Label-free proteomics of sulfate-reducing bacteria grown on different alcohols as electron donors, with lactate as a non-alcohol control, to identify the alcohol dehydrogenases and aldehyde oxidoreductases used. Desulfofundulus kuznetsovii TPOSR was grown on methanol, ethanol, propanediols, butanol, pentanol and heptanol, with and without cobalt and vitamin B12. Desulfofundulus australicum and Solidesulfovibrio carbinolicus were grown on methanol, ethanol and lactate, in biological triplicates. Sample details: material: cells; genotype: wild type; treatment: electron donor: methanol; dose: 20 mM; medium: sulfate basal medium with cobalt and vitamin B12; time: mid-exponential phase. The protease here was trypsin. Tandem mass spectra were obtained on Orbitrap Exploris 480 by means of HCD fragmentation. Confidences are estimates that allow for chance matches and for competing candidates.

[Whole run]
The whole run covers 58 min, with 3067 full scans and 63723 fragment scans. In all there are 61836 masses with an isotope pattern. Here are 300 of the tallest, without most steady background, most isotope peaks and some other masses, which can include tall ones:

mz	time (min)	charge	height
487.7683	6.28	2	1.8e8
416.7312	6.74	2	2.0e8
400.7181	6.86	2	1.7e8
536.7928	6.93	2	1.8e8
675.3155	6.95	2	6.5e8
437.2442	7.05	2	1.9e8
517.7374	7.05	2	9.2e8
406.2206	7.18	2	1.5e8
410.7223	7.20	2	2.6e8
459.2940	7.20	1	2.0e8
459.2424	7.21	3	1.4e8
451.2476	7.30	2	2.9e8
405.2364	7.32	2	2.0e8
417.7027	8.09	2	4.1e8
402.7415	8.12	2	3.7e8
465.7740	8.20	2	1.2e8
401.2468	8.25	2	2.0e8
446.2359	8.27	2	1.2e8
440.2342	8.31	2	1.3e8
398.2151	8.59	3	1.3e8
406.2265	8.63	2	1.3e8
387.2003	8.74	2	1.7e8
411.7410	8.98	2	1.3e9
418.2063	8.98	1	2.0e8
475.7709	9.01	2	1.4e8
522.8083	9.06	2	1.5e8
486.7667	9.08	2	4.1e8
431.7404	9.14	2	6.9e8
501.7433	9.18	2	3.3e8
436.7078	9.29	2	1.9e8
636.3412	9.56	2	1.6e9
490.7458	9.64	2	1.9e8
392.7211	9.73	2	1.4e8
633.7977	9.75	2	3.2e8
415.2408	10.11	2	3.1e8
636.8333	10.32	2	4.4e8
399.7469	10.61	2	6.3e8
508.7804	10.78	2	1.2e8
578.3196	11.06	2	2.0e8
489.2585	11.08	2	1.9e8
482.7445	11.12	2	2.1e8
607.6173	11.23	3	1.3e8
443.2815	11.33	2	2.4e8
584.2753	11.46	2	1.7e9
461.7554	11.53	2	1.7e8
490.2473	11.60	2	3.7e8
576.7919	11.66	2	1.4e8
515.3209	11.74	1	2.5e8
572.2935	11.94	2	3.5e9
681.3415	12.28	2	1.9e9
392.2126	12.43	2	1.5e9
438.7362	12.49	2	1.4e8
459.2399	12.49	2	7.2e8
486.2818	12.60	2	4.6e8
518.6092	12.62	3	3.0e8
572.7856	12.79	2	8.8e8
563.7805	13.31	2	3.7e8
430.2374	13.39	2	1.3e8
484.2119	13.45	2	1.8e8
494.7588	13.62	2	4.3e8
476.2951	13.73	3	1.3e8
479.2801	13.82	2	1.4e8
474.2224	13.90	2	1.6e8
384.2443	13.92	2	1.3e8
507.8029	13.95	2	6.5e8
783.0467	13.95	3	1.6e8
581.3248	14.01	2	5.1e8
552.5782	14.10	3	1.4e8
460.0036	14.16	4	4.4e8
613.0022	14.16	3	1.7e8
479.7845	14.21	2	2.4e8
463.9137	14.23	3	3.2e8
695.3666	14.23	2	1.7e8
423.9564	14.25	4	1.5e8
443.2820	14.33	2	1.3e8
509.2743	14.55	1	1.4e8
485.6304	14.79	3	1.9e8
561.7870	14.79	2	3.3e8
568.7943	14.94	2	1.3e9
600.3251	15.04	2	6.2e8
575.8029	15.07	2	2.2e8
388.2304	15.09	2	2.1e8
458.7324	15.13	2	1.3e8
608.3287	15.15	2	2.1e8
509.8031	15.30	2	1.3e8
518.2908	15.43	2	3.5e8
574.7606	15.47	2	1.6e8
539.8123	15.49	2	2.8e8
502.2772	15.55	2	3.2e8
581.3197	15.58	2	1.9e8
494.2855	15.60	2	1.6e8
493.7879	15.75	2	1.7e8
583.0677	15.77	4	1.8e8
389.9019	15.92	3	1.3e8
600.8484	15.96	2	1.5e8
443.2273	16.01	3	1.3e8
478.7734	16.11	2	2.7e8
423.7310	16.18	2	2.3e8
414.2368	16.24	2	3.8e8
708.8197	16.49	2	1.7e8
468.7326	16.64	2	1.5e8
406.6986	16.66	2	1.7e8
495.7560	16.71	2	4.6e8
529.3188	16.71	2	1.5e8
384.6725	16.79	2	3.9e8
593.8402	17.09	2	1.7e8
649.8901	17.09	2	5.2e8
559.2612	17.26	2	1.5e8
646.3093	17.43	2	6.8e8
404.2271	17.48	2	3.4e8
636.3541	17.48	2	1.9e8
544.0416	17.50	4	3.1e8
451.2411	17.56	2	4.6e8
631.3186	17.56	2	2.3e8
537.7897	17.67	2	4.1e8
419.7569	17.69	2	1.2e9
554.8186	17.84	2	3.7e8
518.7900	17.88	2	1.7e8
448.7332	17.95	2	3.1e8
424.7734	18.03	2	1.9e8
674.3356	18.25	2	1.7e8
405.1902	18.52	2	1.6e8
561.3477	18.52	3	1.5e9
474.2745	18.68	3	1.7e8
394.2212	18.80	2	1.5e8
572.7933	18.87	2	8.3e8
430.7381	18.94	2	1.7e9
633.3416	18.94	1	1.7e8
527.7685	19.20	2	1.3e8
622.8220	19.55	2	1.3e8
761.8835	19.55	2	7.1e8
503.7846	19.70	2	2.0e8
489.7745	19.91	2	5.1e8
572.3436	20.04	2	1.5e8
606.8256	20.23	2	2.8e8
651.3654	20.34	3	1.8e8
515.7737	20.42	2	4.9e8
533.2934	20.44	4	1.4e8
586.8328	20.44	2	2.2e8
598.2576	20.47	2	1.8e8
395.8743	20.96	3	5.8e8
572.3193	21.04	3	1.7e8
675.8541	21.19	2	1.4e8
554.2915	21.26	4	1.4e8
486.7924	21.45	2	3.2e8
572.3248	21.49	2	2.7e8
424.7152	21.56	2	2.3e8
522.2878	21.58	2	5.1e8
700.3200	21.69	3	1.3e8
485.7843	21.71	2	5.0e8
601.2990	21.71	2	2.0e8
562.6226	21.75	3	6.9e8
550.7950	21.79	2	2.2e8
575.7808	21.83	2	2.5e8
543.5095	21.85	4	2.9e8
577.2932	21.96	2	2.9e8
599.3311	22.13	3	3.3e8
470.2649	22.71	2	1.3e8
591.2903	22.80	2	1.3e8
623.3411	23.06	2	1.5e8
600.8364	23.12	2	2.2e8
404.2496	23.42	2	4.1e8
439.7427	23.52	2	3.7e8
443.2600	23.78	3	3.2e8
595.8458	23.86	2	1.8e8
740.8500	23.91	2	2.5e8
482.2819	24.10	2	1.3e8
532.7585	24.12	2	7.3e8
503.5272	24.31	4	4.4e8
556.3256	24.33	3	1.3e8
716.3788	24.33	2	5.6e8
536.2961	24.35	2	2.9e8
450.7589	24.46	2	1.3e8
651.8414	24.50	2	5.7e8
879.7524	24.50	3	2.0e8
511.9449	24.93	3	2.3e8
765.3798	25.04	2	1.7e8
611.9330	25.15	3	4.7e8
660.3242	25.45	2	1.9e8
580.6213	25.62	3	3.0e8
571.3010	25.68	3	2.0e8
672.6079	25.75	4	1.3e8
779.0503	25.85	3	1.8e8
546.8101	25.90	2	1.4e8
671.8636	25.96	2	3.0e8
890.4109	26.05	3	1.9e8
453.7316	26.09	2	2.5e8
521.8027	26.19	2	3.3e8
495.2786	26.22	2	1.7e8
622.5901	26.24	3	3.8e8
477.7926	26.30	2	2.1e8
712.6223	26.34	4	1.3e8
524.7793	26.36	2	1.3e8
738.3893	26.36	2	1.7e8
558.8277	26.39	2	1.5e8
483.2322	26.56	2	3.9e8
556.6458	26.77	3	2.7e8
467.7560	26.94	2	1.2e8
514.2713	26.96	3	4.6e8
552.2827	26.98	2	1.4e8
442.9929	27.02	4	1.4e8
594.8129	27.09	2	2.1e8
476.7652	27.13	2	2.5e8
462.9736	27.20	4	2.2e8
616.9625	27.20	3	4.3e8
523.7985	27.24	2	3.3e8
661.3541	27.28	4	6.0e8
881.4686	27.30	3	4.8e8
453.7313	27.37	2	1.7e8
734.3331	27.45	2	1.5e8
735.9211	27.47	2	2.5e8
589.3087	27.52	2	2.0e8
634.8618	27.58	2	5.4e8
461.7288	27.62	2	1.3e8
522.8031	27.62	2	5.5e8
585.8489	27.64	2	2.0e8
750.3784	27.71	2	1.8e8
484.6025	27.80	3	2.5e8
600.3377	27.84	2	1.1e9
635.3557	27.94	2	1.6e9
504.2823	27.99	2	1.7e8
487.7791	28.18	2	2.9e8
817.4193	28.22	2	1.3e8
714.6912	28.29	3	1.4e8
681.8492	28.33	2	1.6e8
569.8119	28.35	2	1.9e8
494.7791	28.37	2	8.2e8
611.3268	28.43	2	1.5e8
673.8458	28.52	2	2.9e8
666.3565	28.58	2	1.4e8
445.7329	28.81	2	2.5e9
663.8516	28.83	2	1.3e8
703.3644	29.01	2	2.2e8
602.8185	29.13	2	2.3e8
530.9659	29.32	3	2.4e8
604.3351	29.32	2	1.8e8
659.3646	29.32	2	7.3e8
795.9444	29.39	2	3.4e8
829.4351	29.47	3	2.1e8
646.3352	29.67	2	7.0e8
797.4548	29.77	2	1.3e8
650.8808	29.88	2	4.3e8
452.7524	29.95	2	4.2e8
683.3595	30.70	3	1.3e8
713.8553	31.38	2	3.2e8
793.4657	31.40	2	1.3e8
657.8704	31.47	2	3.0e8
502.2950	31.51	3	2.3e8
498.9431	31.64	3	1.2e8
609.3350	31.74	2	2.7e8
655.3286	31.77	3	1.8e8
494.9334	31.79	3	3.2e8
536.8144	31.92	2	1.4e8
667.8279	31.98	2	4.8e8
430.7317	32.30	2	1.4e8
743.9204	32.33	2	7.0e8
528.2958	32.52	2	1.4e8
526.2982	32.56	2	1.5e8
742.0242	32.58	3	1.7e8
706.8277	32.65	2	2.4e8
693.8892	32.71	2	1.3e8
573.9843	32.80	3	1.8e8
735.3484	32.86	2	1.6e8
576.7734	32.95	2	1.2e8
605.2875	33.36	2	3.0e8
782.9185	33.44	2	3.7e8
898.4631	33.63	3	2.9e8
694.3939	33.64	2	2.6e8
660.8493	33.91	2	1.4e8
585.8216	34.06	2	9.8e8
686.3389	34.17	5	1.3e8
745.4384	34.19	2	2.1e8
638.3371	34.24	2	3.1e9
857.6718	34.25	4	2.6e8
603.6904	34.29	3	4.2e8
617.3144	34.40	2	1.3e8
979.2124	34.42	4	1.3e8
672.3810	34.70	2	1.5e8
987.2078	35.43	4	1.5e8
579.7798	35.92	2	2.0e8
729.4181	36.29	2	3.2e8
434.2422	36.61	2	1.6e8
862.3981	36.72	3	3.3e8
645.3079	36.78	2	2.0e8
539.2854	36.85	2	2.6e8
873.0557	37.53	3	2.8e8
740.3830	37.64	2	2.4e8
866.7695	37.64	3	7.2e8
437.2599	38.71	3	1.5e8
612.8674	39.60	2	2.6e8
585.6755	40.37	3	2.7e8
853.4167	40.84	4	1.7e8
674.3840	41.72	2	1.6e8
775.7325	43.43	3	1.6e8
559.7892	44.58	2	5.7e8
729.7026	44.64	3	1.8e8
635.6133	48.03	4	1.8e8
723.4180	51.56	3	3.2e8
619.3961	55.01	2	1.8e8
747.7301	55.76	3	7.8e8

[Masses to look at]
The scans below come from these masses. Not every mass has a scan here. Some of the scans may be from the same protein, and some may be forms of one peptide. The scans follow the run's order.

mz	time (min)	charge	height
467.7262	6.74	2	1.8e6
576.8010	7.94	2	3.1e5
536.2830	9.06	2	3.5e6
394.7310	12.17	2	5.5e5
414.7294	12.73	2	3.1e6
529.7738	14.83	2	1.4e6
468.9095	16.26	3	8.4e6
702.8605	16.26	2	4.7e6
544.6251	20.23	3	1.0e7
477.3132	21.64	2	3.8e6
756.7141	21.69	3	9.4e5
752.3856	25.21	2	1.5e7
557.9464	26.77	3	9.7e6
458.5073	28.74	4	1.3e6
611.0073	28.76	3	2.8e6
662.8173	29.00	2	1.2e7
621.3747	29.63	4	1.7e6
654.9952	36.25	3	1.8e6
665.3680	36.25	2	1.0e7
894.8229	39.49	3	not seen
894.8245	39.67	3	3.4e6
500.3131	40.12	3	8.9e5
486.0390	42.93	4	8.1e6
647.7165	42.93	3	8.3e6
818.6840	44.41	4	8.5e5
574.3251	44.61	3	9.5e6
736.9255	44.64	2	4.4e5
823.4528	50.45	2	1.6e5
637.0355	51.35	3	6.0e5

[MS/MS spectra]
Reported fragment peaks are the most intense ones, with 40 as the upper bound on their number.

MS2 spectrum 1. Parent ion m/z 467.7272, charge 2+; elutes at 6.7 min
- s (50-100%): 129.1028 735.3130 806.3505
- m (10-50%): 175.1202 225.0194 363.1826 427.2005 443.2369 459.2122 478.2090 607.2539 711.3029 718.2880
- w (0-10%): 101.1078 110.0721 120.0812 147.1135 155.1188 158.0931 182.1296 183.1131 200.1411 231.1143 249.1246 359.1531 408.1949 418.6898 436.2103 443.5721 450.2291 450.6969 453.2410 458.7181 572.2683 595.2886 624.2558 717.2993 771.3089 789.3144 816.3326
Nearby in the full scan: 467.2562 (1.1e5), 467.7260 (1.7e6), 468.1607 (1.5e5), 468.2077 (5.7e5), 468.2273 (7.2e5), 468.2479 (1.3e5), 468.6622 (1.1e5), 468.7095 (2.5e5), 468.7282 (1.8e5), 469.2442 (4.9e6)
Top hit: KAQEN[Deamidated]GMR
Assignment confidence: very strong, 99%
Protein: Small ribosomal subunit protein uS11 (rpsK, A0A4P6I3G5, Solidesulfovibrio carbinolicus)
Peak identities:
806.3505 y7
735.3130 y6
459.2122 p-NH3²⁺
363.1826 y3
607.2539 y5
478.2090 y4
175.1202 y1
718.2880 y6-NH3
200.1411 b2
101.1078 a1
717.2993 y6-H2O
183.1131 b2-NH3
359.1531 y6-H2O²⁺
572.2683 b5
158.0931 y1-NH3
458.7181 p-H2O²⁺
182.1296 b2-H2O

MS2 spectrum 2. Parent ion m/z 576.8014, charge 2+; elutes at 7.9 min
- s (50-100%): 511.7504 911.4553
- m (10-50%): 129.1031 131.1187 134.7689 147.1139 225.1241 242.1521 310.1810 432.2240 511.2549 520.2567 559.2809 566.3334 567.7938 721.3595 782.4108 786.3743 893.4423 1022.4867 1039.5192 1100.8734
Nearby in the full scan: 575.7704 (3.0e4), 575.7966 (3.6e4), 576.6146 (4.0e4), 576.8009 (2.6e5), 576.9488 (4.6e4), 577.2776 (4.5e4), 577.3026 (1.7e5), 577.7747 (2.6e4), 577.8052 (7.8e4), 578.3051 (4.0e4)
Top hit: unassigned

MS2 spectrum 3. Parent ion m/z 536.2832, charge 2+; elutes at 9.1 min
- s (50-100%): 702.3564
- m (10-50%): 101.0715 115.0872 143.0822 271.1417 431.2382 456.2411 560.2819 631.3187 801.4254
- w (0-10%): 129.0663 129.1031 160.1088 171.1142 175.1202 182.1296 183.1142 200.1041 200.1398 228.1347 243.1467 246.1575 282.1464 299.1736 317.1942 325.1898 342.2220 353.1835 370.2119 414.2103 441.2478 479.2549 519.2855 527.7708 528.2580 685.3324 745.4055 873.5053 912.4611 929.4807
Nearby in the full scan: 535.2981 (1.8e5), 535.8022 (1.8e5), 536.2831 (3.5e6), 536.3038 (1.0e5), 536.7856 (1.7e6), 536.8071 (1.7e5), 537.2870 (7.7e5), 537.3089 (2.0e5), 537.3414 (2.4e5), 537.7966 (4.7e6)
Top hit: AAQVAAENAAR
Assignment confidence: very strong, 99%
Protein: Small ribosomal subunit protein uS11 (rpsK, A0A4P6I3G5, Solidesulfovibrio carbinolicus)
Peak identities:
702.3564 y7
801.4254 y8
631.3187 y6
101.0715 Imm-Q
271.1417 b3
456.2411 y9-H2O²⁺
560.2819 y5
143.0822 b2
115.0872 a2
431.2382 y4
200.1041 int(AQ)
370.2119 b4
912.4611 y9-NH3
929.4807 y9
200.1398 int(QV-CO)
175.1202 y1
353.1835 b4-NH3
299.1736 int(AQV)
228.1347 int(QV)
243.1467 a3
685.3324 y7-NH3
441.2478 b5
246.1575 y2
317.1942 y3
171.1142 int(VA)
414.2103 y4-NH3
527.7708 p-NH3²⁺

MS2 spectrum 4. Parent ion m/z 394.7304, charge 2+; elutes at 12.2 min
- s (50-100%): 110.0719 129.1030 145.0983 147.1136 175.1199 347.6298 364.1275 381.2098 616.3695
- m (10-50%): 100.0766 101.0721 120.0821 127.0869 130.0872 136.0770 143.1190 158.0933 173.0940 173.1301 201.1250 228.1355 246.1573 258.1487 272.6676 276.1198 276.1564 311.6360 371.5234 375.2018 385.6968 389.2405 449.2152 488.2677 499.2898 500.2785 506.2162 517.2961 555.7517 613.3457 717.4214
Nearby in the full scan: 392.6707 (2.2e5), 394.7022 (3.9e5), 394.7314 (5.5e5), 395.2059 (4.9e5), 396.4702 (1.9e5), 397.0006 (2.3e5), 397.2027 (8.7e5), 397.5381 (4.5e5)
Top hit: ATVQLEK
Assignment confidence: very strong, 99%
Protein: Phosphomethylpyrimidine synthase (SAMN02745218_00836, A0A1M4WI17, Desulfofundulus australicus)
Peak identities:
616.3695 y5
129.1030 y1-H2O
145.0983 a2
147.1136 y1
517.2961 y4
389.2405 y3
173.0940 b2
130.0872 y1-NH3
500.2785 y4-NH3
717.4214 y6
499.2898 y4-H2O
276.1564 y2
101.0721 Imm-Q
258.1487 y2-H2O

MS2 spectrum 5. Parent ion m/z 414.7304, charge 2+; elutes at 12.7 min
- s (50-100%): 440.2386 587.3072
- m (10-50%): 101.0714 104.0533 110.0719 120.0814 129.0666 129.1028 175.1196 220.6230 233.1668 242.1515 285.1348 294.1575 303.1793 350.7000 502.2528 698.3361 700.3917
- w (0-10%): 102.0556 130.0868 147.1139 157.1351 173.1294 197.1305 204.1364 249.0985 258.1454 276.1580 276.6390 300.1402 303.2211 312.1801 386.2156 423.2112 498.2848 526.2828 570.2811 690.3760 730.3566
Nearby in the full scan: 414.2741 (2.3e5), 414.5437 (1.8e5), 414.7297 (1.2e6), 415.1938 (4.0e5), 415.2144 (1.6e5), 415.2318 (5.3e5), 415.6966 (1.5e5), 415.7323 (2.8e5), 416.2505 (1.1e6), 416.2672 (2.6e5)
Top hit: GALFHGAR
Assignment confidence: very strong, 99%
Protein: 16S rRNA (Guanine(966)-N(2))-methyltransferase RsmD (rsmD, A0A4P6HLN9, Solidesulfovibrio carbinolicus)
Peak identities:
440.2386 y4
587.3072 y5
220.6230 y4²⁺
303.1793 y3
294.1575 y5²⁺
242.1515 b3
700.3917 y6
110.0719 Imm-H
350.7000 y6²⁺
120.0814 Imm-F
101.0714 a2
175.1196 y1
129.0666 b2
285.1348 int(FH)
386.2156 y7²⁺
423.2112 y4-NH3
526.2828 b5
570.2811 y5-NH3
498.2848 a5

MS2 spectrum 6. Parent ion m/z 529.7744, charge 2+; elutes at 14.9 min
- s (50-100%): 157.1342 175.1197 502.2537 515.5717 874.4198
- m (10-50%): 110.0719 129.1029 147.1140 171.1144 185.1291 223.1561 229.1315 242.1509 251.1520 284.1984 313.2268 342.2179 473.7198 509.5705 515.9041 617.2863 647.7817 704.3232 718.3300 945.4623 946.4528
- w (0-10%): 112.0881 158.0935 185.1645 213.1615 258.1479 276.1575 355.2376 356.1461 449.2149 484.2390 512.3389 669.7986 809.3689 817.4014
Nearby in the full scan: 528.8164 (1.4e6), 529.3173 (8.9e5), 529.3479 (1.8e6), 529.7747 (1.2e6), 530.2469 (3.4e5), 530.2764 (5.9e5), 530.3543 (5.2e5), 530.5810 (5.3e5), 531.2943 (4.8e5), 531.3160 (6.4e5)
Top hit: LAGVTDPEEK
Assignment confidence: very strong, 99%
Protein: GMP synthase [glutamine-hydrolyzing] (guaA, A0A4P6HKK7, Solidesulfovibrio carbinolicus)
Peak identities:
502.2537 y4
874.4198 y8
157.1342 a2
129.1029 y1-H2O
718.3300 y6
945.4623 y9
185.1291 b2
242.1509 b3
617.2863 y5
147.1140 y1
356.1461 int(PEE)
276.1575 y2
484.2390 y4-H2O
258.1479 y2-H2O
817.4014 y7

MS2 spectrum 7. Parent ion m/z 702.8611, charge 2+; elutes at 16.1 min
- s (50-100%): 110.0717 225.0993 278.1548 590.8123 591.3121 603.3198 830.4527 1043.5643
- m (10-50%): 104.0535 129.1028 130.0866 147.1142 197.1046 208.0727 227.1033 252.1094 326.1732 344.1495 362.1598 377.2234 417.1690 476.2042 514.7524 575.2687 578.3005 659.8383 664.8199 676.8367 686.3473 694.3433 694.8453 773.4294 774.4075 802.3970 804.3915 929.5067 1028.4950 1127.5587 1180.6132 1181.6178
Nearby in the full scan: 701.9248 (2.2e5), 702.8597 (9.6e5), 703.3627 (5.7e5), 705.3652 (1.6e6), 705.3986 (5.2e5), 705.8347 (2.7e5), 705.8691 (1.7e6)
Top hit: SHHNVGGLPEVMK
Assignment confidence: very strong, 99%
Protein: GMP synthase [glutamine-hydrolyzing] (guaA, A0A4P6HKK7, Solidesulfovibrio carbinolicus)
Peak identities:
225.0993 b2
591.3121 y11²⁺ isotope
590.8123 y11²⁺
603.3198 y5
830.4527 y8
1043.5643 y10
278.1548 y2
110.0717 Imm-H
1181.6178 y11 isotope
802.3970 b8
362.1598 b3
1180.6132 y11
344.1495 b3-H2O
129.1028 y1-H2O
147.1142 y1
929.5067 y9
575.2687 b5
476.2042 b4
514.7524 b10²⁺
252.1094 int(HN)
1028.4950 b10
326.1732 int(PEV)
130.0866 y1-NH3
694.8453 p-NH3²⁺ isotope
774.4075 a8
377.2234 y3
227.1033 int(PE)
1127.5587 b11
694.3433 p-NH3²⁺
773.4294 y7
197.1046 a2
104.0535 Imm-M

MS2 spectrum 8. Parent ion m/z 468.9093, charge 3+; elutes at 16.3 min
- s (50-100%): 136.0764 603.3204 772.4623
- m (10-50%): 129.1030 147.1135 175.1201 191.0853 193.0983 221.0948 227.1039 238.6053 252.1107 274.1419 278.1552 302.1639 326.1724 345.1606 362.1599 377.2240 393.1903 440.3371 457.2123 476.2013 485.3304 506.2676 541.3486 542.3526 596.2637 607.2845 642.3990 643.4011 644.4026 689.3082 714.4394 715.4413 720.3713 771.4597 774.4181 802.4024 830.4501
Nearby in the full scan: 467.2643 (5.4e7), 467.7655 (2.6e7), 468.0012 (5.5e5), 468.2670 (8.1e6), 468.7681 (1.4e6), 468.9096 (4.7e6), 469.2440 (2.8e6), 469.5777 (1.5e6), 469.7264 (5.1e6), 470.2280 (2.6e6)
Same neutral mass as scan 7, at another charge and at about the same time. Shared peaks include scan 7's b3, b4, b8, y1, y2, y3, y5 and y8.
Top hit: SHHNVGGLPEVMK
Assignment confidence: very strong, 99%
Protein: GMP synthase [glutamine-hydrolyzing] (guaA, A0A4P6HKK7, Solidesulfovibrio carbinolicus)
Peak identities:
603.3204 y5
302.1639 y5²⁺
326.1724 int(PEV)
476.2013 b4
830.4501 y8
129.1030 y1-H2O
345.1606 b7²⁺
238.6053 b4²⁺
377.2240 y3
362.1599 b3
278.1552 y2
147.1135 y1
802.4024 b8
393.1903 b8-NH3²⁺
457.2123 int(PEVM)
506.2676 y4

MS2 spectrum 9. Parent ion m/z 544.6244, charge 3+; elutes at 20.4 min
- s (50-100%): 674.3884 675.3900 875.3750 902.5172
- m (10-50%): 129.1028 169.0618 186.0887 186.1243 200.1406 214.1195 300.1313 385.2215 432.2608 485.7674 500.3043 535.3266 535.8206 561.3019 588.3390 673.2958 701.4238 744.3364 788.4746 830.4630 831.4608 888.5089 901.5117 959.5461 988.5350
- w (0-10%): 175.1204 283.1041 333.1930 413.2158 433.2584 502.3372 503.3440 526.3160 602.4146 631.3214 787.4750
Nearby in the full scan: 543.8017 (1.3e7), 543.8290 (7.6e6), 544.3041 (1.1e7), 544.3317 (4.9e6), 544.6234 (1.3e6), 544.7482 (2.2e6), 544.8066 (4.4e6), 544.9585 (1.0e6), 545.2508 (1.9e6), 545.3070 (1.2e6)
Top hit: KSTPFAAQVAAENAAR
Assignment confidence: weak, 60%
Competing matches: another sequence or form, weak, 40%
Protein: Small ribosomal subunit protein uS11 (rpsK, A0A4P6I3G5, Solidesulfovibrio carbinolicus), if the peptide is right
Peak identities:
561.3019 b5
175.1204 y1
631.3214 y6
Further peaks fit a co-eluting peptide: VGTELGADVVK [z=2] - y6 588.3390, y7 701.4238, y8 830.4630, y10 988.5350

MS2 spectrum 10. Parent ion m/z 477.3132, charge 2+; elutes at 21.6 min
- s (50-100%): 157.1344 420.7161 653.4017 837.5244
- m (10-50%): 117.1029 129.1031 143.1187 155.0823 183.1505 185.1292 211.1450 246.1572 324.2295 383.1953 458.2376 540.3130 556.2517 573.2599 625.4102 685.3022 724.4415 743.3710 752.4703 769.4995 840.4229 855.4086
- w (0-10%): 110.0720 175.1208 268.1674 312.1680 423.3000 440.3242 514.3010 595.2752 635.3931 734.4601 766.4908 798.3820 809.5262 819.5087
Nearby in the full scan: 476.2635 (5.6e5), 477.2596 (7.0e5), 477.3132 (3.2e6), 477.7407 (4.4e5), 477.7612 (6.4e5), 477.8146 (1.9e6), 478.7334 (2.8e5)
Top hit: no peptide assigned
Seems to contain ions of: LPGLDPDAR [z=2] - y1 175.1208, b2 211.1450, y2 246.1572, b3 268.1674, y4 458.2376, y5 573.2599, y7 743.3710, y8 840.4229

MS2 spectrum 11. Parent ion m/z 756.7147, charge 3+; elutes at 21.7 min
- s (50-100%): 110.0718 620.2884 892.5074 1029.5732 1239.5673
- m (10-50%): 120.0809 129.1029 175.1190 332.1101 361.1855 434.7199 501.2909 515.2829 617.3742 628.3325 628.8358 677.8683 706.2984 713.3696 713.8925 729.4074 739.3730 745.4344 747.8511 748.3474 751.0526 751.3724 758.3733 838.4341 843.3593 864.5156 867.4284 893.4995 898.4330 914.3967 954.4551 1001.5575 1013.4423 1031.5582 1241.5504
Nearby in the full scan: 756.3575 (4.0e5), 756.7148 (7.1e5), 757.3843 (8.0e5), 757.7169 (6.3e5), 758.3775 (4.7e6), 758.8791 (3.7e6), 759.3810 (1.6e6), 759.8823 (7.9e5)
Top hit: RIYALQFHPEVAHTEDGER
Assignment confidence: very strong, 99%
Protein: GMP synthase [glutamine-hydrolyzing] (guaA, A0A4P6HKK7, Solidesulfovibrio carbinolicus)
Peak identities:
620.2884 y11²⁺
1239.5673 y11
110.0718 Imm-H
892.5074 b7
1029.5732 b8
361.1855 y3
914.3967 y8
843.3593 y7
175.1190 y1
515.2829 b8²⁺
706.2984 y6
745.4344 b6
120.0809 Imm-F
628.8358 b10²⁺ isotope
677.8683 b11²⁺
628.3325 b10²⁺
954.4551 b16²⁺
617.3742 b5

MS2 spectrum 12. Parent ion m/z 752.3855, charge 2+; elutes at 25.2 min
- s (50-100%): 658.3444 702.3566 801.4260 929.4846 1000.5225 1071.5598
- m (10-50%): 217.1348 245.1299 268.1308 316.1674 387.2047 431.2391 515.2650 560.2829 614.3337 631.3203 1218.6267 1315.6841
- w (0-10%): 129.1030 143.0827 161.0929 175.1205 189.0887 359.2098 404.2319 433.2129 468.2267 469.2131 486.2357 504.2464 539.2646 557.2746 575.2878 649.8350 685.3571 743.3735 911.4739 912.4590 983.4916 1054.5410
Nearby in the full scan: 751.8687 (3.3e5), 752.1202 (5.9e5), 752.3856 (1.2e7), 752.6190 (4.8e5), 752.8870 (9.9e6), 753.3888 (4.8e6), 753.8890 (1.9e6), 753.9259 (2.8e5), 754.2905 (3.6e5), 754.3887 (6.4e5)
Compared with scan 3, the neutral mass is about 432.20 Da heavier. The peaks in common include that scan's y1, y4, y5, y6, y7, y8 and y9. Shifted by that mass: scan 3's b2 to 575.2878 (b6 here).
Top hit: STPFAAQVAAENAAR
Assignment confidence: very strong, 99%
Protein: Small ribosomal subunit protein uS11 (rpsK, A0A4P6I3G5, Solidesulfovibrio carbinolicus)
Peak identities:
702.3566 y7
1000.5225 y10
658.3444 y13²⁺
929.4846 y9
1071.5598 y11
801.4260 y8
316.1674 int(PFA)
631.3203 y6
217.1348 int(PF-CO)
245.1299 int(PF)
387.2047 int(PFAA)
1315.6841 y13
515.2650 int(PFAAQ)
1218.6267 y12
614.3337 int(PFAAQV)
431.2391 y4
560.2829 y5
268.1308 b3-H2O
649.8350 y13-NH3²⁺
486.2357 b5-H2O
161.0929 a2
912.4590 y9-NH3
189.0887 b2
557.2746 b6-H2O
175.1205 y1
743.3735 p-H2O²⁺
143.0827 int(AA)
1054.5410 y11-NH3
504.2464 b5
983.4916 y10-NH3
911.4739 y9-H2O
575.2878 b6
433.2129 b4

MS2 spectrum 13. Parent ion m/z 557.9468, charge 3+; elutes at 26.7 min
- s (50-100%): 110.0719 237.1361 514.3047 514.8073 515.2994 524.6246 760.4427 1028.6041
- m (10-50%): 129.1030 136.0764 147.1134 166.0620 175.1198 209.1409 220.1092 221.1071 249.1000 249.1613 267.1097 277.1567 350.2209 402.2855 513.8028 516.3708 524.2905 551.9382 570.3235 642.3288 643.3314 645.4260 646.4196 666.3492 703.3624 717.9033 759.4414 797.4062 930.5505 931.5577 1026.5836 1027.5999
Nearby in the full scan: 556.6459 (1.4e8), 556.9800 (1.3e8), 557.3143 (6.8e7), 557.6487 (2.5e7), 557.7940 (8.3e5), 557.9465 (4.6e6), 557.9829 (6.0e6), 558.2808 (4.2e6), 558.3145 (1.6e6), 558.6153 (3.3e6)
Top hit: EHFDLNLHYVDAAK
Assignment confidence: weak, 60%
Competing matches: another sequence or form, weak, 40%
Protein: GMP synthase [glutamine-hydrolyzing] (guaA, A0A4P6HKK7, Solidesulfovibrio carbinolicus), if the peptide is right
Peak identities:
110.0719 Imm-H
129.1030 y1-H2O
249.1000 b2-H2O
136.0764 Imm-Y
666.3492 y6
267.1097 b2
551.9382 p-H2O³⁺
147.1134 y1
703.3624 y12²⁺
Further peaks fit a co-eluting peptide: VHIYEPGLDELVKR [z=3] - y1 175.1198, b2 237.1361, b3 350.2209, y3 402.2855, b5 642.3288, y6 759.4414

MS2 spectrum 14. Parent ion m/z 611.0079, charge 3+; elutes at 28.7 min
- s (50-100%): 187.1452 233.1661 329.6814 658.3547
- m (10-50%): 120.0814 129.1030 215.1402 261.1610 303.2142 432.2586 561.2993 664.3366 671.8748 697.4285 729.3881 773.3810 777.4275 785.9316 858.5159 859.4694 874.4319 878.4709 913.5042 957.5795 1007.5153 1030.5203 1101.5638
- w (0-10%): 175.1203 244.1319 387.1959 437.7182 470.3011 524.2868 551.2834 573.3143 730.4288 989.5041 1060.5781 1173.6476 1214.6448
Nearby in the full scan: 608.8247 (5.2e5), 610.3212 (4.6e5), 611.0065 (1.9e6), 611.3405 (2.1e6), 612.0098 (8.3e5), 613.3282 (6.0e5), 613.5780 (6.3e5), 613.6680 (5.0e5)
Top hit: LFLDKLAGVTDPEEKR
Assignment confidence: very strong, 99%
Protein: GMP synthase [glutamine-hydrolyzing] (guaA, A0A4P6HKK7, Solidesulfovibrio carbinolicus)
Peak identities:
658.3547 y5
329.6814 y5²⁺
233.1661 a2
120.0814 Imm-F
785.9316 y14²⁺
874.4319 y7
261.1610 b2
1030.5203 y9
773.3810 y6
1101.5638 y10
859.4694 y15²⁺
729.3881 y13²⁺
957.5795 b9
671.8748 y12²⁺
858.5159 b8
561.2993 y4
777.4275 y14-NH3²⁺
432.2586 y3
303.2142 y2
470.3011 int(LDKL)
573.3143 y15³⁺
1214.6448 y11
1173.6476 b11
437.7182 y7²⁺
244.1319 int(DK)
175.1203 y1
524.2868 y14³⁺
551.2834 y10²⁺
387.1959 y6²⁺

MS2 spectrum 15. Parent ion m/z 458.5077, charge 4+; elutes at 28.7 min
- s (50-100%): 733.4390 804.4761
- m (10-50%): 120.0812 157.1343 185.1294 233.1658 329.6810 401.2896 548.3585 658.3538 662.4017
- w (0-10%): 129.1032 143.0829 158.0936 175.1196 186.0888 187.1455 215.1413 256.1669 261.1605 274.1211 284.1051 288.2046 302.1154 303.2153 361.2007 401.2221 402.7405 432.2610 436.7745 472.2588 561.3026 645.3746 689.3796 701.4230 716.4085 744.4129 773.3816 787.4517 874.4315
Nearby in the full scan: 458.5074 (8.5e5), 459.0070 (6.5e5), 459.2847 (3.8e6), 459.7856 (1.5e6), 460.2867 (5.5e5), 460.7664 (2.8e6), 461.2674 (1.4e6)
Same neutral mass as scan 14, in a different charge state and at about the same time. Shared peaks include that scan's y1, y2, y3, y4, y5, y5²⁺, y6 and y7.
Top hit: LFLDKLAGVTDPEEKR
Assignment confidence: very strong, 99%
Protein: GMP synthase [glutamine-hydrolyzing] (guaA, A0A4P6HKK7, Solidesulfovibrio carbinolicus)
Peak identities:
329.6810 y5²⁺
658.3538 y5
233.1658 a2
120.0812 Imm-F
175.1196 y1
261.1605 b2
561.3026 y4
874.4315 y7
432.2610 y3
773.3816 y6
158.0936 y1-NH3
303.2153 y2
Further peaks fit a co-eluting peptide: LAANFILR [z=2] - b2 185.1294, b3 256.1669, y2 288.2046, y3 401.2896, y4 548.3585, y5 662.4017, y6 733.4390, y7 804.4761

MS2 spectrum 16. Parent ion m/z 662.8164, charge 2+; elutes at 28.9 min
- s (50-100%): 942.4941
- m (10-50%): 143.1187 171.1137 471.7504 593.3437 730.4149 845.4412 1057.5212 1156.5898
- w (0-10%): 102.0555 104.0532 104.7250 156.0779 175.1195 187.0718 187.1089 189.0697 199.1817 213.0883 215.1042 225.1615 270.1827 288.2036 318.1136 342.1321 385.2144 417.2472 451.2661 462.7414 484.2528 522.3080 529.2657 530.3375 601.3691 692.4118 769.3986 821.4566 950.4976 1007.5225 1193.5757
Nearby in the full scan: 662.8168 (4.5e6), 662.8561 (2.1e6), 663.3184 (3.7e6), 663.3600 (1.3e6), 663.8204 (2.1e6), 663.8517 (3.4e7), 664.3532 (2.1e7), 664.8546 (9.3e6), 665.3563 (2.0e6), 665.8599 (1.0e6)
Top hit: MGEGEEVAAYLR
Assignment confidence: strong, 90%
Protein: GMP synthase [glutamine-hydrolyzing] (guaA, A0A4P6HKK7, Solidesulfovibrio carbinolicus)
Peak identities:
593.3437 y5
288.2036 y2
1007.5225 y9
821.4566 y7
692.4118 y6
104.0532 Imm-M
175.1195 y1
1193.5757 y11
189.0697 b2
522.3080 y4
102.0555 Imm-E
451.2661 y3
318.1136 b3
950.4976 y8

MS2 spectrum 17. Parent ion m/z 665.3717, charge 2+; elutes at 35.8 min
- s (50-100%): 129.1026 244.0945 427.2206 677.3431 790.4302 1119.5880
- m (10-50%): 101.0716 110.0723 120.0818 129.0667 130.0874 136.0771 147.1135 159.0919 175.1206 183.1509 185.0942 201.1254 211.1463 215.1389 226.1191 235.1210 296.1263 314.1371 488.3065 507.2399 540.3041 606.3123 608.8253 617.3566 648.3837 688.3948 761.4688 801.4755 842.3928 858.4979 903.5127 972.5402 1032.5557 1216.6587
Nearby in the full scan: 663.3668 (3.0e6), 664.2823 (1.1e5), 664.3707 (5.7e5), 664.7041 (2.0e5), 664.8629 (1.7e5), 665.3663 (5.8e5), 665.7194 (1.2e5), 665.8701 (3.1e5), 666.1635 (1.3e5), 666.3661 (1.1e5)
Top hit: LPSEILAVMSNR
Assignment confidence: very strong, 99%
Protein: GMP synthase [glutamine-hydrolyzing] (guaA, A0A4P6HKK7, Solidesulfovibrio carbinolicus)
Peak identities:
790.4302 y7
677.3431 y6
1119.5880 y10
427.2206 b4
903.5127 y8
608.8253 y11²⁺
507.2399 y4
606.3123 y5
175.1206 y1
183.1509 a2
314.1371 int(PSE)
1032.5557 y9
540.3041 b5
211.1463 b2
1216.6587 y11
296.1263 int(PSE-H2O)
185.0942 int(PS)
Further peaks fit a co-eluting peptide: GADLNGLAELVEK [z=2] - b2 129.0667, y1 147.1135, b3 244.0945, y5 617.3566, y6 688.3948, y7 801.4755, y8 858.4979, y9 972.5402

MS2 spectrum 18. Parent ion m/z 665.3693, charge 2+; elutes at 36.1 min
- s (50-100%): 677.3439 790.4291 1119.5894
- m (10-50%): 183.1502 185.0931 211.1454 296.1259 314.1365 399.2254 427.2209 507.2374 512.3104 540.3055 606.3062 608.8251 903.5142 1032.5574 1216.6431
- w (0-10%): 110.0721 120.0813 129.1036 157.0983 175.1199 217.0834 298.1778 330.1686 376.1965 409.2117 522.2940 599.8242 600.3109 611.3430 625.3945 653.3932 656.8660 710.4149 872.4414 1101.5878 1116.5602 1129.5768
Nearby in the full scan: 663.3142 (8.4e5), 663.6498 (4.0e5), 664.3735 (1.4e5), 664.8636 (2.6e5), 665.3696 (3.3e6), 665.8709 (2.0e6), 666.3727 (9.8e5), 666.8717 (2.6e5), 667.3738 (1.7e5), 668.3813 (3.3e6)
The same precursor as scan 17 and at about the same time. Shared peaks include that scan's y5, y6, y7, y8, y9, y10, y11 and y11²⁺.
Top hit: LPSEILAVMSNR
Assignment confidence: very strong, 99%
Protein: GMP synthase [glutamine-hydrolyzing] (guaA, A0A4P6HKK7, Solidesulfovibrio carbinolicus)
Peak identities:
790.4291 y7
677.3439 y6
1119.5894 y10
427.2209 b4
608.8251 y11²⁺
903.5142 y8
606.3062 y5
314.1365 int(PSE)
507.2374 y4
1032.5574 y9
540.3055 b5
512.3104 a5
183.1502 a2
399.2254 a4
1216.6431 y11
211.1454 b2
185.0931 int(PS)
296.1259 int(PSE-H2O)
376.1965 y3
611.3430 int(PSEILA)
409.2117 b4-H2O
298.1778 b3
522.2940 b5-H2O
175.1199 y1
330.1686 y6-H2O²⁺
217.0834 int(SE)
157.0983 int(PS-CO)
1101.5878 y10-H2O
653.3932 b6
625.3945 a6
599.8242 y11-H2O²⁺
600.3109 y11-NH3²⁺

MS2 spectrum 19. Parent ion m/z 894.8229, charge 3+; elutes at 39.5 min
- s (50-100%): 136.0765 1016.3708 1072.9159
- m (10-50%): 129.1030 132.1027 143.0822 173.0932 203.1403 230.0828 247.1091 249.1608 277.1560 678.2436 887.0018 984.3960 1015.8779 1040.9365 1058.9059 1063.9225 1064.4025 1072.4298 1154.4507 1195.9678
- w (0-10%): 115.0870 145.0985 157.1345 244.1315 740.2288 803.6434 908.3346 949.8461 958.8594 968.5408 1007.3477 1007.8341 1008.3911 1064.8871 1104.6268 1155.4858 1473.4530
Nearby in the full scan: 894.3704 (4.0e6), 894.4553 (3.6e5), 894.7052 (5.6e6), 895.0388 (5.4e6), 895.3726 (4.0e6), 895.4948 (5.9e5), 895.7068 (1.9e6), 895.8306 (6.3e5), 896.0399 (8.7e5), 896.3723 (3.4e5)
Top hit: YLAQGTLYPDVIESVSFKGPSAVIK
Assignment confidence: weak, 60%
Competing matches: another sequence or form, weak, 40%
Protein: GMP synthase [glutamine-hydrolyzing] (guaA, A0A4P6HKK7, Solidesulfovibrio carbinolicus), if the peptide is right
Peak identities:
136.0765 Imm-Y
887.0018 y17²⁺
249.1608 a2
277.1560 b2
129.1030 y1-H2O
968.5408 y18²⁺

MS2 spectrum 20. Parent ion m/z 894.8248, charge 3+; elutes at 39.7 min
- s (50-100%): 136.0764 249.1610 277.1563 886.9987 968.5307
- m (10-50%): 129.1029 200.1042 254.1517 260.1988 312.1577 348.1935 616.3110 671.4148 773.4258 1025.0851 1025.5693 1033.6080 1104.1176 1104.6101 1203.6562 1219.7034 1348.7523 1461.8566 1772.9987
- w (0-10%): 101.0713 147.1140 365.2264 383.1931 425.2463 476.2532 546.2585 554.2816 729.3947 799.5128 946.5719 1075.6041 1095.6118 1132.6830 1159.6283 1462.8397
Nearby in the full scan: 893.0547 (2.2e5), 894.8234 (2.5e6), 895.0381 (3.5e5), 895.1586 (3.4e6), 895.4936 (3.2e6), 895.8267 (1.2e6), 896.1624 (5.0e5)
Top hit: YLAQGTLYPDVIESVSFKGPSAVIK
Assignment confidence: very strong, 99%
Protein: GMP synthase [glutamine-hydrolyzing] (guaA, A0A4P6HKK7, Solidesulfovibrio carbinolicus)
Peak identities:
886.9987 y17²⁺
249.1610 a2
277.1563 b2
136.0764 Imm-Y
968.5307 y18²⁺
1104.6101 y21²⁺ isotope
1104.1176 y21²⁺
671.4148 y7
1033.6080 y10
1772.9987 y17
348.1935 b3
1348.7523 y13
129.1029 y1-H2O
200.1042 int(AQ)
1219.7034 y12
1025.0851 y19²⁺
1203.6562 y23²⁺
1461.8566 y14
312.1577 int(PDV)
616.3110 b6-H2O
260.1988 y2
554.2816 int(PDVIE)
147.1140 y1
1159.6283 y22-NH3²⁺
1075.6041 y20²⁺
799.5128 y8
101.0713 Imm-Q
946.5719 y9
476.2532 b4
1132.6830 y11
729.3947 b7-H2O
1095.6118 y21-NH3²⁺

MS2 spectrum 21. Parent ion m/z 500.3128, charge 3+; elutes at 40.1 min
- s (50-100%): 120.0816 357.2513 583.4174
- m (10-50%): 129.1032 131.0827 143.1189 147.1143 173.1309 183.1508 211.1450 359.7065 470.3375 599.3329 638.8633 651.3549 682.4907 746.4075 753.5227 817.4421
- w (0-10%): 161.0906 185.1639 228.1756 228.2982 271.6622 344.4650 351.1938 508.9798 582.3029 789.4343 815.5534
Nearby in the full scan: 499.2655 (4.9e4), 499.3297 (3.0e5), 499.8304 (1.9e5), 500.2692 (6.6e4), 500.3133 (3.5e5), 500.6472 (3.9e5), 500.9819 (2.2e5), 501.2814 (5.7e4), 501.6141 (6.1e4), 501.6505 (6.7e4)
Top hit: KVWQGFAVLLPLK
Assignment confidence: very strong, 99%
Protein: GMP synthase [glutamine-hydrolyzing] (guaA, A0A4P6HKK7, Solidesulfovibrio carbinolicus)
Peak identities:
357.2513 y3
120.0816 Imm-F
583.4174 y5
470.3375 y4
817.4421 b7
599.3329 b5
682.4907 y6
753.5227 y7
129.1032 y1-H2O
746.4075 b6
211.1450 b2-NH3
147.1143 y1
582.3029 b5-NH3
271.6622 b4²⁺
228.1756 b2

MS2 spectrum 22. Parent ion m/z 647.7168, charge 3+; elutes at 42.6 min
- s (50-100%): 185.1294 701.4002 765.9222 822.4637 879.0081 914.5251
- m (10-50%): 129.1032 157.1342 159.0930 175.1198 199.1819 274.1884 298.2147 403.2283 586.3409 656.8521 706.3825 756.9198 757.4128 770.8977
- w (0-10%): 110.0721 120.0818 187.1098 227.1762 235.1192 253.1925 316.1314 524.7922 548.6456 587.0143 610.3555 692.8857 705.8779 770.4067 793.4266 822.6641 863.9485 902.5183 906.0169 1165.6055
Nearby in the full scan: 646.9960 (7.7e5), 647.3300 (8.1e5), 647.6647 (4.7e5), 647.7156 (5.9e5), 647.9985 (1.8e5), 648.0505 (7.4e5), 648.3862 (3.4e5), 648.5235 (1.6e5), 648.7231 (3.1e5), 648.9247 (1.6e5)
Top hit: LALIEPLRELFKDEVR
Assignment confidence: very strong, 99%
Protein: GMP synthase [glutamine-hydrolyzing] (guaA, A0A4P6HKK7, Solidesulfovibrio carbinolicus)
Peak identities:
822.4637 y13²⁺
879.0081 y14²⁺
701.4002 y11²⁺
765.9222 y12²⁺
914.5251 y15²⁺
185.1294 b2
157.1342 a2
298.2147 b3
274.1884 y2
586.3409 y14³⁺
199.1819 int(LI-CO)
175.1198 y1
403.2283 y3
757.4128 y12-NH3²⁺
756.9198 y12-H2O²⁺
120.0818 Imm-F
793.4266 y6
906.0169 y15-NH3²⁺
227.1762 int(LI)
692.8857 y11-NH3²⁺
548.6456 y13³⁺

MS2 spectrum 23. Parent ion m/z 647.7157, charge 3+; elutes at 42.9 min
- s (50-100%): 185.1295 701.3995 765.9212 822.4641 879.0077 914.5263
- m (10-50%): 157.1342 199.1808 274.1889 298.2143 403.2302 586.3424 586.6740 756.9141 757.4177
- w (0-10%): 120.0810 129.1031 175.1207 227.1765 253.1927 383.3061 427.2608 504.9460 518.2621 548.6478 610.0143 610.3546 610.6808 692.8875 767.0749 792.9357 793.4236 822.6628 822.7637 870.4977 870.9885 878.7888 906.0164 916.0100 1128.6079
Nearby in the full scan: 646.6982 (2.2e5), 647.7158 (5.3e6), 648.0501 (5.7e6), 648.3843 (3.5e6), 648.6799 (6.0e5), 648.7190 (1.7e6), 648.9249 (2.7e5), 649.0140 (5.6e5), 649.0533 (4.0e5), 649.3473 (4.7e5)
Same precursor as scan 22 and at about the same time. Recurring here: that scan's y6, y11²⁺, y12²⁺, y13²⁺, y13³⁺, y14²⁺, y14³⁺ and y15²⁺.
Top hit: LALIEPLRELFKDEVR
Assignment confidence: very strong, 99%
Protein: GMP synthase [glutamine-hydrolyzing] (guaA, A0A4P6HKK7, Solidesulfovibrio carbinolicus)
Peak identities:
822.4641 y13²⁺
879.0077 y14²⁺
765.9212 y12²⁺
701.3995 y11²⁺
914.5263 y15²⁺
185.1295 b2
157.1342 a2
298.2143 b3
586.6740 y14³⁺ isotope
586.3424 y14³⁺
274.1889 y2
757.4177 y12-H2O²⁺ isotope
199.1808 int(LI-CO)
403.2302 y3
756.9141 y12-H2O²⁺
175.1207 y1
227.1765 int(LI)
548.6478 y13³⁺
518.2621 y4
692.8875 y11-NH3²⁺
793.4236 y6
906.0164 y15-NH3²⁺
870.4977 y14-NH3²⁺
120.0810 Imm-F
427.2608 int(ALIE)

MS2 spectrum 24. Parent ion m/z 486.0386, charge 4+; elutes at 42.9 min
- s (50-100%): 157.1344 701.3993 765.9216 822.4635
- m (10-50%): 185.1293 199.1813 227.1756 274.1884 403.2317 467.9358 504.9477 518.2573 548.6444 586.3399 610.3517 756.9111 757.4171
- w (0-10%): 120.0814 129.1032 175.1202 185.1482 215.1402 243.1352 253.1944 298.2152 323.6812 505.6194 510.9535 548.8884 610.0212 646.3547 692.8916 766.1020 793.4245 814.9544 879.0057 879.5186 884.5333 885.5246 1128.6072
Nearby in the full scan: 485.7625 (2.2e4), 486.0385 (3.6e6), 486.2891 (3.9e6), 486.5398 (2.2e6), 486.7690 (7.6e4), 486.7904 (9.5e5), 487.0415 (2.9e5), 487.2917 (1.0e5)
The same neutral mass as scan 23, in a different charge state and at about the same time. The peaks in common include that scan's y4, y6, y11²⁺, y12²⁺, y13²⁺, y13³⁺, y14²⁺ and y14³⁺.
Top hit: LALIEPLRELFKDEVR
Assignment confidence: very strong, 99%
Protein: GMP synthase [glutamine-hydrolyzing] (guaA, A0A4P6HKK7, Solidesulfovibrio carbinolicus)
Peak identities:
701.3993 y11²⁺
765.9216 y12²⁺
822.4635 y13²⁺
157.1344 a2
185.1293 b2
199.1813 int(LI-CO)
467.9358 y11³⁺
586.3399 y14³⁺
548.6444 y13³⁺
518.2573 y4
227.1756 int(LI)
274.1884 y2
757.4171 y12-H2O²⁺ isotope
756.9111 y12-H2O²⁺
610.3517 y15³⁺ isotope
403.2317 y3
215.1402 int(IE-CO)
510.9535 y12³⁺
646.3547 y5
243.1352 int(IE)
610.0212 y15³⁺
692.8916 y11-NH3²⁺
298.2152 b3
793.4245 y6
175.1202 y1
120.0814 Imm-F
323.6812 y5²⁺
879.0057 y14²⁺

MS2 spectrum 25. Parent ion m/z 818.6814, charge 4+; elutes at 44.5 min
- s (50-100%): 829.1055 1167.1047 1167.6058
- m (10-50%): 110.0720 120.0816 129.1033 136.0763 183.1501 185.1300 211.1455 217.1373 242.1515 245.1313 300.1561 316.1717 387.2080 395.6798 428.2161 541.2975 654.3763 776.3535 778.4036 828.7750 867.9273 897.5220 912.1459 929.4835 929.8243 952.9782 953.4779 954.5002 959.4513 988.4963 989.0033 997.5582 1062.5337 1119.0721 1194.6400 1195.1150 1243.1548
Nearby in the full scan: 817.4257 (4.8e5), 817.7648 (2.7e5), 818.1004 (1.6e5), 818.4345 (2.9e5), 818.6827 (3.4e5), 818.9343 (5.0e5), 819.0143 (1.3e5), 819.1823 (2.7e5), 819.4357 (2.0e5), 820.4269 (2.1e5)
Top hit: ADLQLLADVPLFAGLPQKDGHIVWMSHGDK
Assignment confidence: strong, 90%
Protein: GMP synthase [glutamine-hydrolyzing] (guaA, A0A4P6HKK7, Solidesulfovibrio carbinolicus)
Peak identities:
1167.6058 y21²⁺ isotope
1167.1047 y21²⁺
300.1561 b3
778.4036 y21³⁺
242.1515 int(AGL)
129.1033 y1-H2O
867.9273 y15²⁺
953.4779 y17²⁺ isotope
541.2975 b5
110.0720 Imm-H
120.0816 Imm-F
428.2161 b4
959.4513 y8
988.4963 y18²⁺
952.9782 y17²⁺

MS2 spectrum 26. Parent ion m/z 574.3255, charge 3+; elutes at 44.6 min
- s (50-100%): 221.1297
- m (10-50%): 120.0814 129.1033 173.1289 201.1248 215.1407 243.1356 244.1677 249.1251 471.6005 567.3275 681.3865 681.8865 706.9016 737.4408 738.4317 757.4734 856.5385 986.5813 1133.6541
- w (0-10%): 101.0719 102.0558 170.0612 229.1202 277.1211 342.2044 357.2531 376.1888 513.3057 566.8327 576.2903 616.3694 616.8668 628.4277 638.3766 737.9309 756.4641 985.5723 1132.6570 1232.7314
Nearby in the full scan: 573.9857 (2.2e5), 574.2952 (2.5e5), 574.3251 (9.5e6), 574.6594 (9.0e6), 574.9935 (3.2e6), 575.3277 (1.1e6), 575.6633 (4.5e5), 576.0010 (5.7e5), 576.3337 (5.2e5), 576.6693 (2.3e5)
Top hit: TFIEVFEVEAAKLPK
Assignment confidence: strong, 90%
Protein: GMP synthase [glutamine-hydrolyzing] (guaA, A0A4P6HKK7, Solidesulfovibrio carbinolicus)
Peak identities:
221.1297 a2
249.1251 b2
120.0814 Imm-F
244.1677 y2
129.1033 y1-H2O
756.4641 y7
342.2044 int(IEV)
102.0558 Imm-E
357.2531 y3
376.1888 int(EVF)

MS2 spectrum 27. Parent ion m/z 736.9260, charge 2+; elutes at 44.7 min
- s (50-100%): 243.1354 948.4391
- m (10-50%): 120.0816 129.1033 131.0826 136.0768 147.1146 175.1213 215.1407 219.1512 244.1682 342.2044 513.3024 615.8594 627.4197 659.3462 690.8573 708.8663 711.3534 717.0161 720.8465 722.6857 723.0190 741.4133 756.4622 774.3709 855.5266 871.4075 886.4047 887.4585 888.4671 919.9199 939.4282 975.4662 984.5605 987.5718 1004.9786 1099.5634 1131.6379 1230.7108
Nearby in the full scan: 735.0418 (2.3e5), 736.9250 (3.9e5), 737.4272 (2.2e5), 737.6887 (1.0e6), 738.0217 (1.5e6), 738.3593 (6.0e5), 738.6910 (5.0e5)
Top hit: IEVFEVEAAKLPK
Assignment confidence: very strong, 99%
Protein: GMP synthase [glutamine-hydrolyzing] (guaA, A0A4P6HKK7, Solidesulfovibrio carbinolicus)
Peak identities:
243.1354 b2
1131.6379 y10
244.1682 y2
855.5266 y8
1230.7108 y11
215.1407 a2
120.0816 Imm-F
129.1033 y1-H2O
342.2044 b3
615.8594 y11²⁺
984.5605 y9
756.4622 y7
147.1146 y1
627.4197 y6
1099.5634 b10-NH3

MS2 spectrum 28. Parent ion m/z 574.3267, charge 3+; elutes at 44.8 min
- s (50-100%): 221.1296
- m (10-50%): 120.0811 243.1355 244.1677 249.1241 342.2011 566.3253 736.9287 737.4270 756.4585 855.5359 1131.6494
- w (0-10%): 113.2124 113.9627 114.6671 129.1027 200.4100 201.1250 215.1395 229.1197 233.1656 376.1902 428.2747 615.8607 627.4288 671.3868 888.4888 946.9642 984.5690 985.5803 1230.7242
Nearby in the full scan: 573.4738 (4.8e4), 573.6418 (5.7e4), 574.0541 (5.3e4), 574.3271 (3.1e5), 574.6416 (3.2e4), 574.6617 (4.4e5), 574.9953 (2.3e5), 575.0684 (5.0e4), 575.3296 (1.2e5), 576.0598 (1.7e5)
The same precursor as scan 26 and at about the same time. Shared peaks include scan 26's b2, y2 and y7.
Top hit: TFIEVFEVEAAKLPK
Assignment confidence: very strong, 99%
Protein: GMP synthase [glutamine-hydrolyzing] (guaA, A0A4P6HKK7, Solidesulfovibrio carbinolicus)
Peak identities:
221.1296 a2
249.1241 b2
120.0811 Imm-F
243.1355 int(IE)
855.5359 y8
756.4585 y7
244.1677 y2
566.3253 y10²⁺
737.4270 y13²⁺ isotope
1131.6494 y10
736.9287 y13²⁺
627.4288 y6
215.1395 int(IE-CO)
615.8607 y11²⁺
1230.7242 y11
229.1197 int(EV)
201.1250 int(EV-CO)
376.1902 int(EVF)
129.1027 y1-H2O
984.5690 y9
428.2747 y8²⁺
671.3868 y12-H2O²⁺

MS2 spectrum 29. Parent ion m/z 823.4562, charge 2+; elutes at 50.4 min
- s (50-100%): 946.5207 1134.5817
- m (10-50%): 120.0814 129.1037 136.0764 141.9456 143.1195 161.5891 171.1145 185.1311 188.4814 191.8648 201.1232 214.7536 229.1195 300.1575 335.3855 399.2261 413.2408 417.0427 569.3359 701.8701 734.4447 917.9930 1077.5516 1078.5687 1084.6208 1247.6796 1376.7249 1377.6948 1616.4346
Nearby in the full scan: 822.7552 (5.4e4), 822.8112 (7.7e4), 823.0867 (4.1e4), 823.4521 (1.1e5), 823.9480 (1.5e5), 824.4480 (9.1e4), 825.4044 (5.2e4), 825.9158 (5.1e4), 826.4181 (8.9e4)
Top hit: VAVELGMPDFIIWR
Assignment confidence: strong, 90%
Protein: GMP synthase [glutamine-hydrolyzing] (guaA, A0A4P6HKK7, Solidesulfovibrio carbinolicus)
Peak identities:
946.5207 y7
1134.5817 y9
1247.6796 y10
171.1145 b2
1077.5516 y8
399.2261 b4
300.1575 int(AVE)
201.1232 int(VE-CO)
734.4447 y5
229.1195 int(VE)
413.2408 int(AVEL)
1376.7249 y11
143.1195 a2
569.3359 b6
120.0814 Imm-F

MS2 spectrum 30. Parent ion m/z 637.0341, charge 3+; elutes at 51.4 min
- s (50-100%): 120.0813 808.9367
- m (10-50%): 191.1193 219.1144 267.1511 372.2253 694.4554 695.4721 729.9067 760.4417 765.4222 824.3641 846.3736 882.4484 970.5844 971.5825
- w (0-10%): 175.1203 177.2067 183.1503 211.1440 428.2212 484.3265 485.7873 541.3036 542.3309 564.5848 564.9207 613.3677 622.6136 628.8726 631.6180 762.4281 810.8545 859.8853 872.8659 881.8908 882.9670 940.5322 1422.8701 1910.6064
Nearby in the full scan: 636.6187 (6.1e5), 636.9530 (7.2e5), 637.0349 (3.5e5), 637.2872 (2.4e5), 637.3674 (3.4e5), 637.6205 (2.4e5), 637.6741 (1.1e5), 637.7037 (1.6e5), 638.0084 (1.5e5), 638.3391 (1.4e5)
Compared with scan 25, the neutral mass is about 1362.62 Da lighter. Recurring here: scan 25's b4 and b5. Shifted by that mass, divided by the ion's charge: scan 25's y21²⁺ to 485.7873 (y9²⁺ here).
Top hit: ADLQLLADVPLFAGLPQK
Assignment confidence: strong, 90%
Protein: GMP synthase [glutamine-hydrolyzing] (guaA, A0A4P6HKK7, Solidesulfovibrio carbinolicus)
Peak identities:
120.0813 Imm-F
372.2253 y3
760.4417 y7
970.5844 y9
613.3677 y6
541.3036 b5
485.7873 y9²⁺
542.3309 y5
428.2212 b4

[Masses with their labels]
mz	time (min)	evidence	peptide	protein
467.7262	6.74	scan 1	KAQEN[Deamidated]GMR	rpsK
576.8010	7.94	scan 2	unknown	-
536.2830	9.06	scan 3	AAQVAAENAAR	rpsK
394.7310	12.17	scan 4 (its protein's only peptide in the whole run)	ATVQLEK	Phosphomethylpyrimidine synthase (A0A1M4WI17) (rests on one peptide)
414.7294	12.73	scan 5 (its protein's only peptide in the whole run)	GALFHGAR	rsmD (rests on one peptide)
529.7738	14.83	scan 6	LAGVTDPEEK	guaA
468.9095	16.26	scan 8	SHHNVGGLPEVMK	guaA
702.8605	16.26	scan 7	SHHNVGGLPEVMK	guaA
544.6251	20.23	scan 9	KSTPFAAQVAAENAAR (uncertain)	rpsK, if the peptide is right
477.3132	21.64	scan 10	unknown	-
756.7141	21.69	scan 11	RIYALQFHPEVAHTEDGER	guaA
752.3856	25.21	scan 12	STPFAAQVAAENAAR	rpsK
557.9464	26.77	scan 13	EHFDLNLHYVDAAK (uncertain)	guaA, if the peptide is right
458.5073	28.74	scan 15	LFLDKLAGVTDPEEKR	guaA
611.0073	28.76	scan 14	LFLDKLAGVTDPEEKR	guaA
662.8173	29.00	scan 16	MGEGEEVAAYLR	guaA
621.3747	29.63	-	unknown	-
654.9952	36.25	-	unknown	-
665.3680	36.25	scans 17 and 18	LPSEILAVMSNR	guaA
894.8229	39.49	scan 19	YLAQGTLYPDVIESVSFKGPSAVIK (uncertain)	guaA, if the peptide is right
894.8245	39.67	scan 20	YLAQGTLYPDVIESVSFKGPSAVIK	guaA
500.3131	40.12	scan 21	KVWQGFAVLLPLK	guaA
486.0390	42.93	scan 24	LALIEPLRELFKDEVR	guaA
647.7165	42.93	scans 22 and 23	LALIEPLRELFKDEVR	guaA
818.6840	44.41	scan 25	ADLQLLADVPLFAGLPQKDGHIVWMSHGDK	guaA
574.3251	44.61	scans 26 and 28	TFIEVFEVEAAKLPK	guaA
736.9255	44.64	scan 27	IEVFEVEAAKLPK	guaA
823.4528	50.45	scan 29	VAVELGMPDFIIWR	guaA
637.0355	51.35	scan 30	ADLQLLADVPLFAGLPQK	guaA

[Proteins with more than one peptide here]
- Scans 1, 3 and 12: 3 peptides of Small ribosomal subunit protein uS11 (rpsK, A0A4P6I3G5, Solidesulfovibrio carbinolicus). These scans cover residues 57-79 of its 128 residues. Scan 9 may belong here too.
- Scans 6, 7, 8, 11, 14, 15, 16, 17, 18, 20, 21, 22, 23, 24, 25, 26, 27, 28, 29 and 30: 14 peptides of GMP synthase [glutamine-hydrolyzing] (guaA, A0A4P6HKK7, Solidesulfovibrio carbinolicus). These scans cover residues 109-138, 166-184, 259-270, 285-300, 306-320, 323-376, 378-391, 434-446 and 479-490 of its 516 residues. Scans 13 and 19 may belong here too.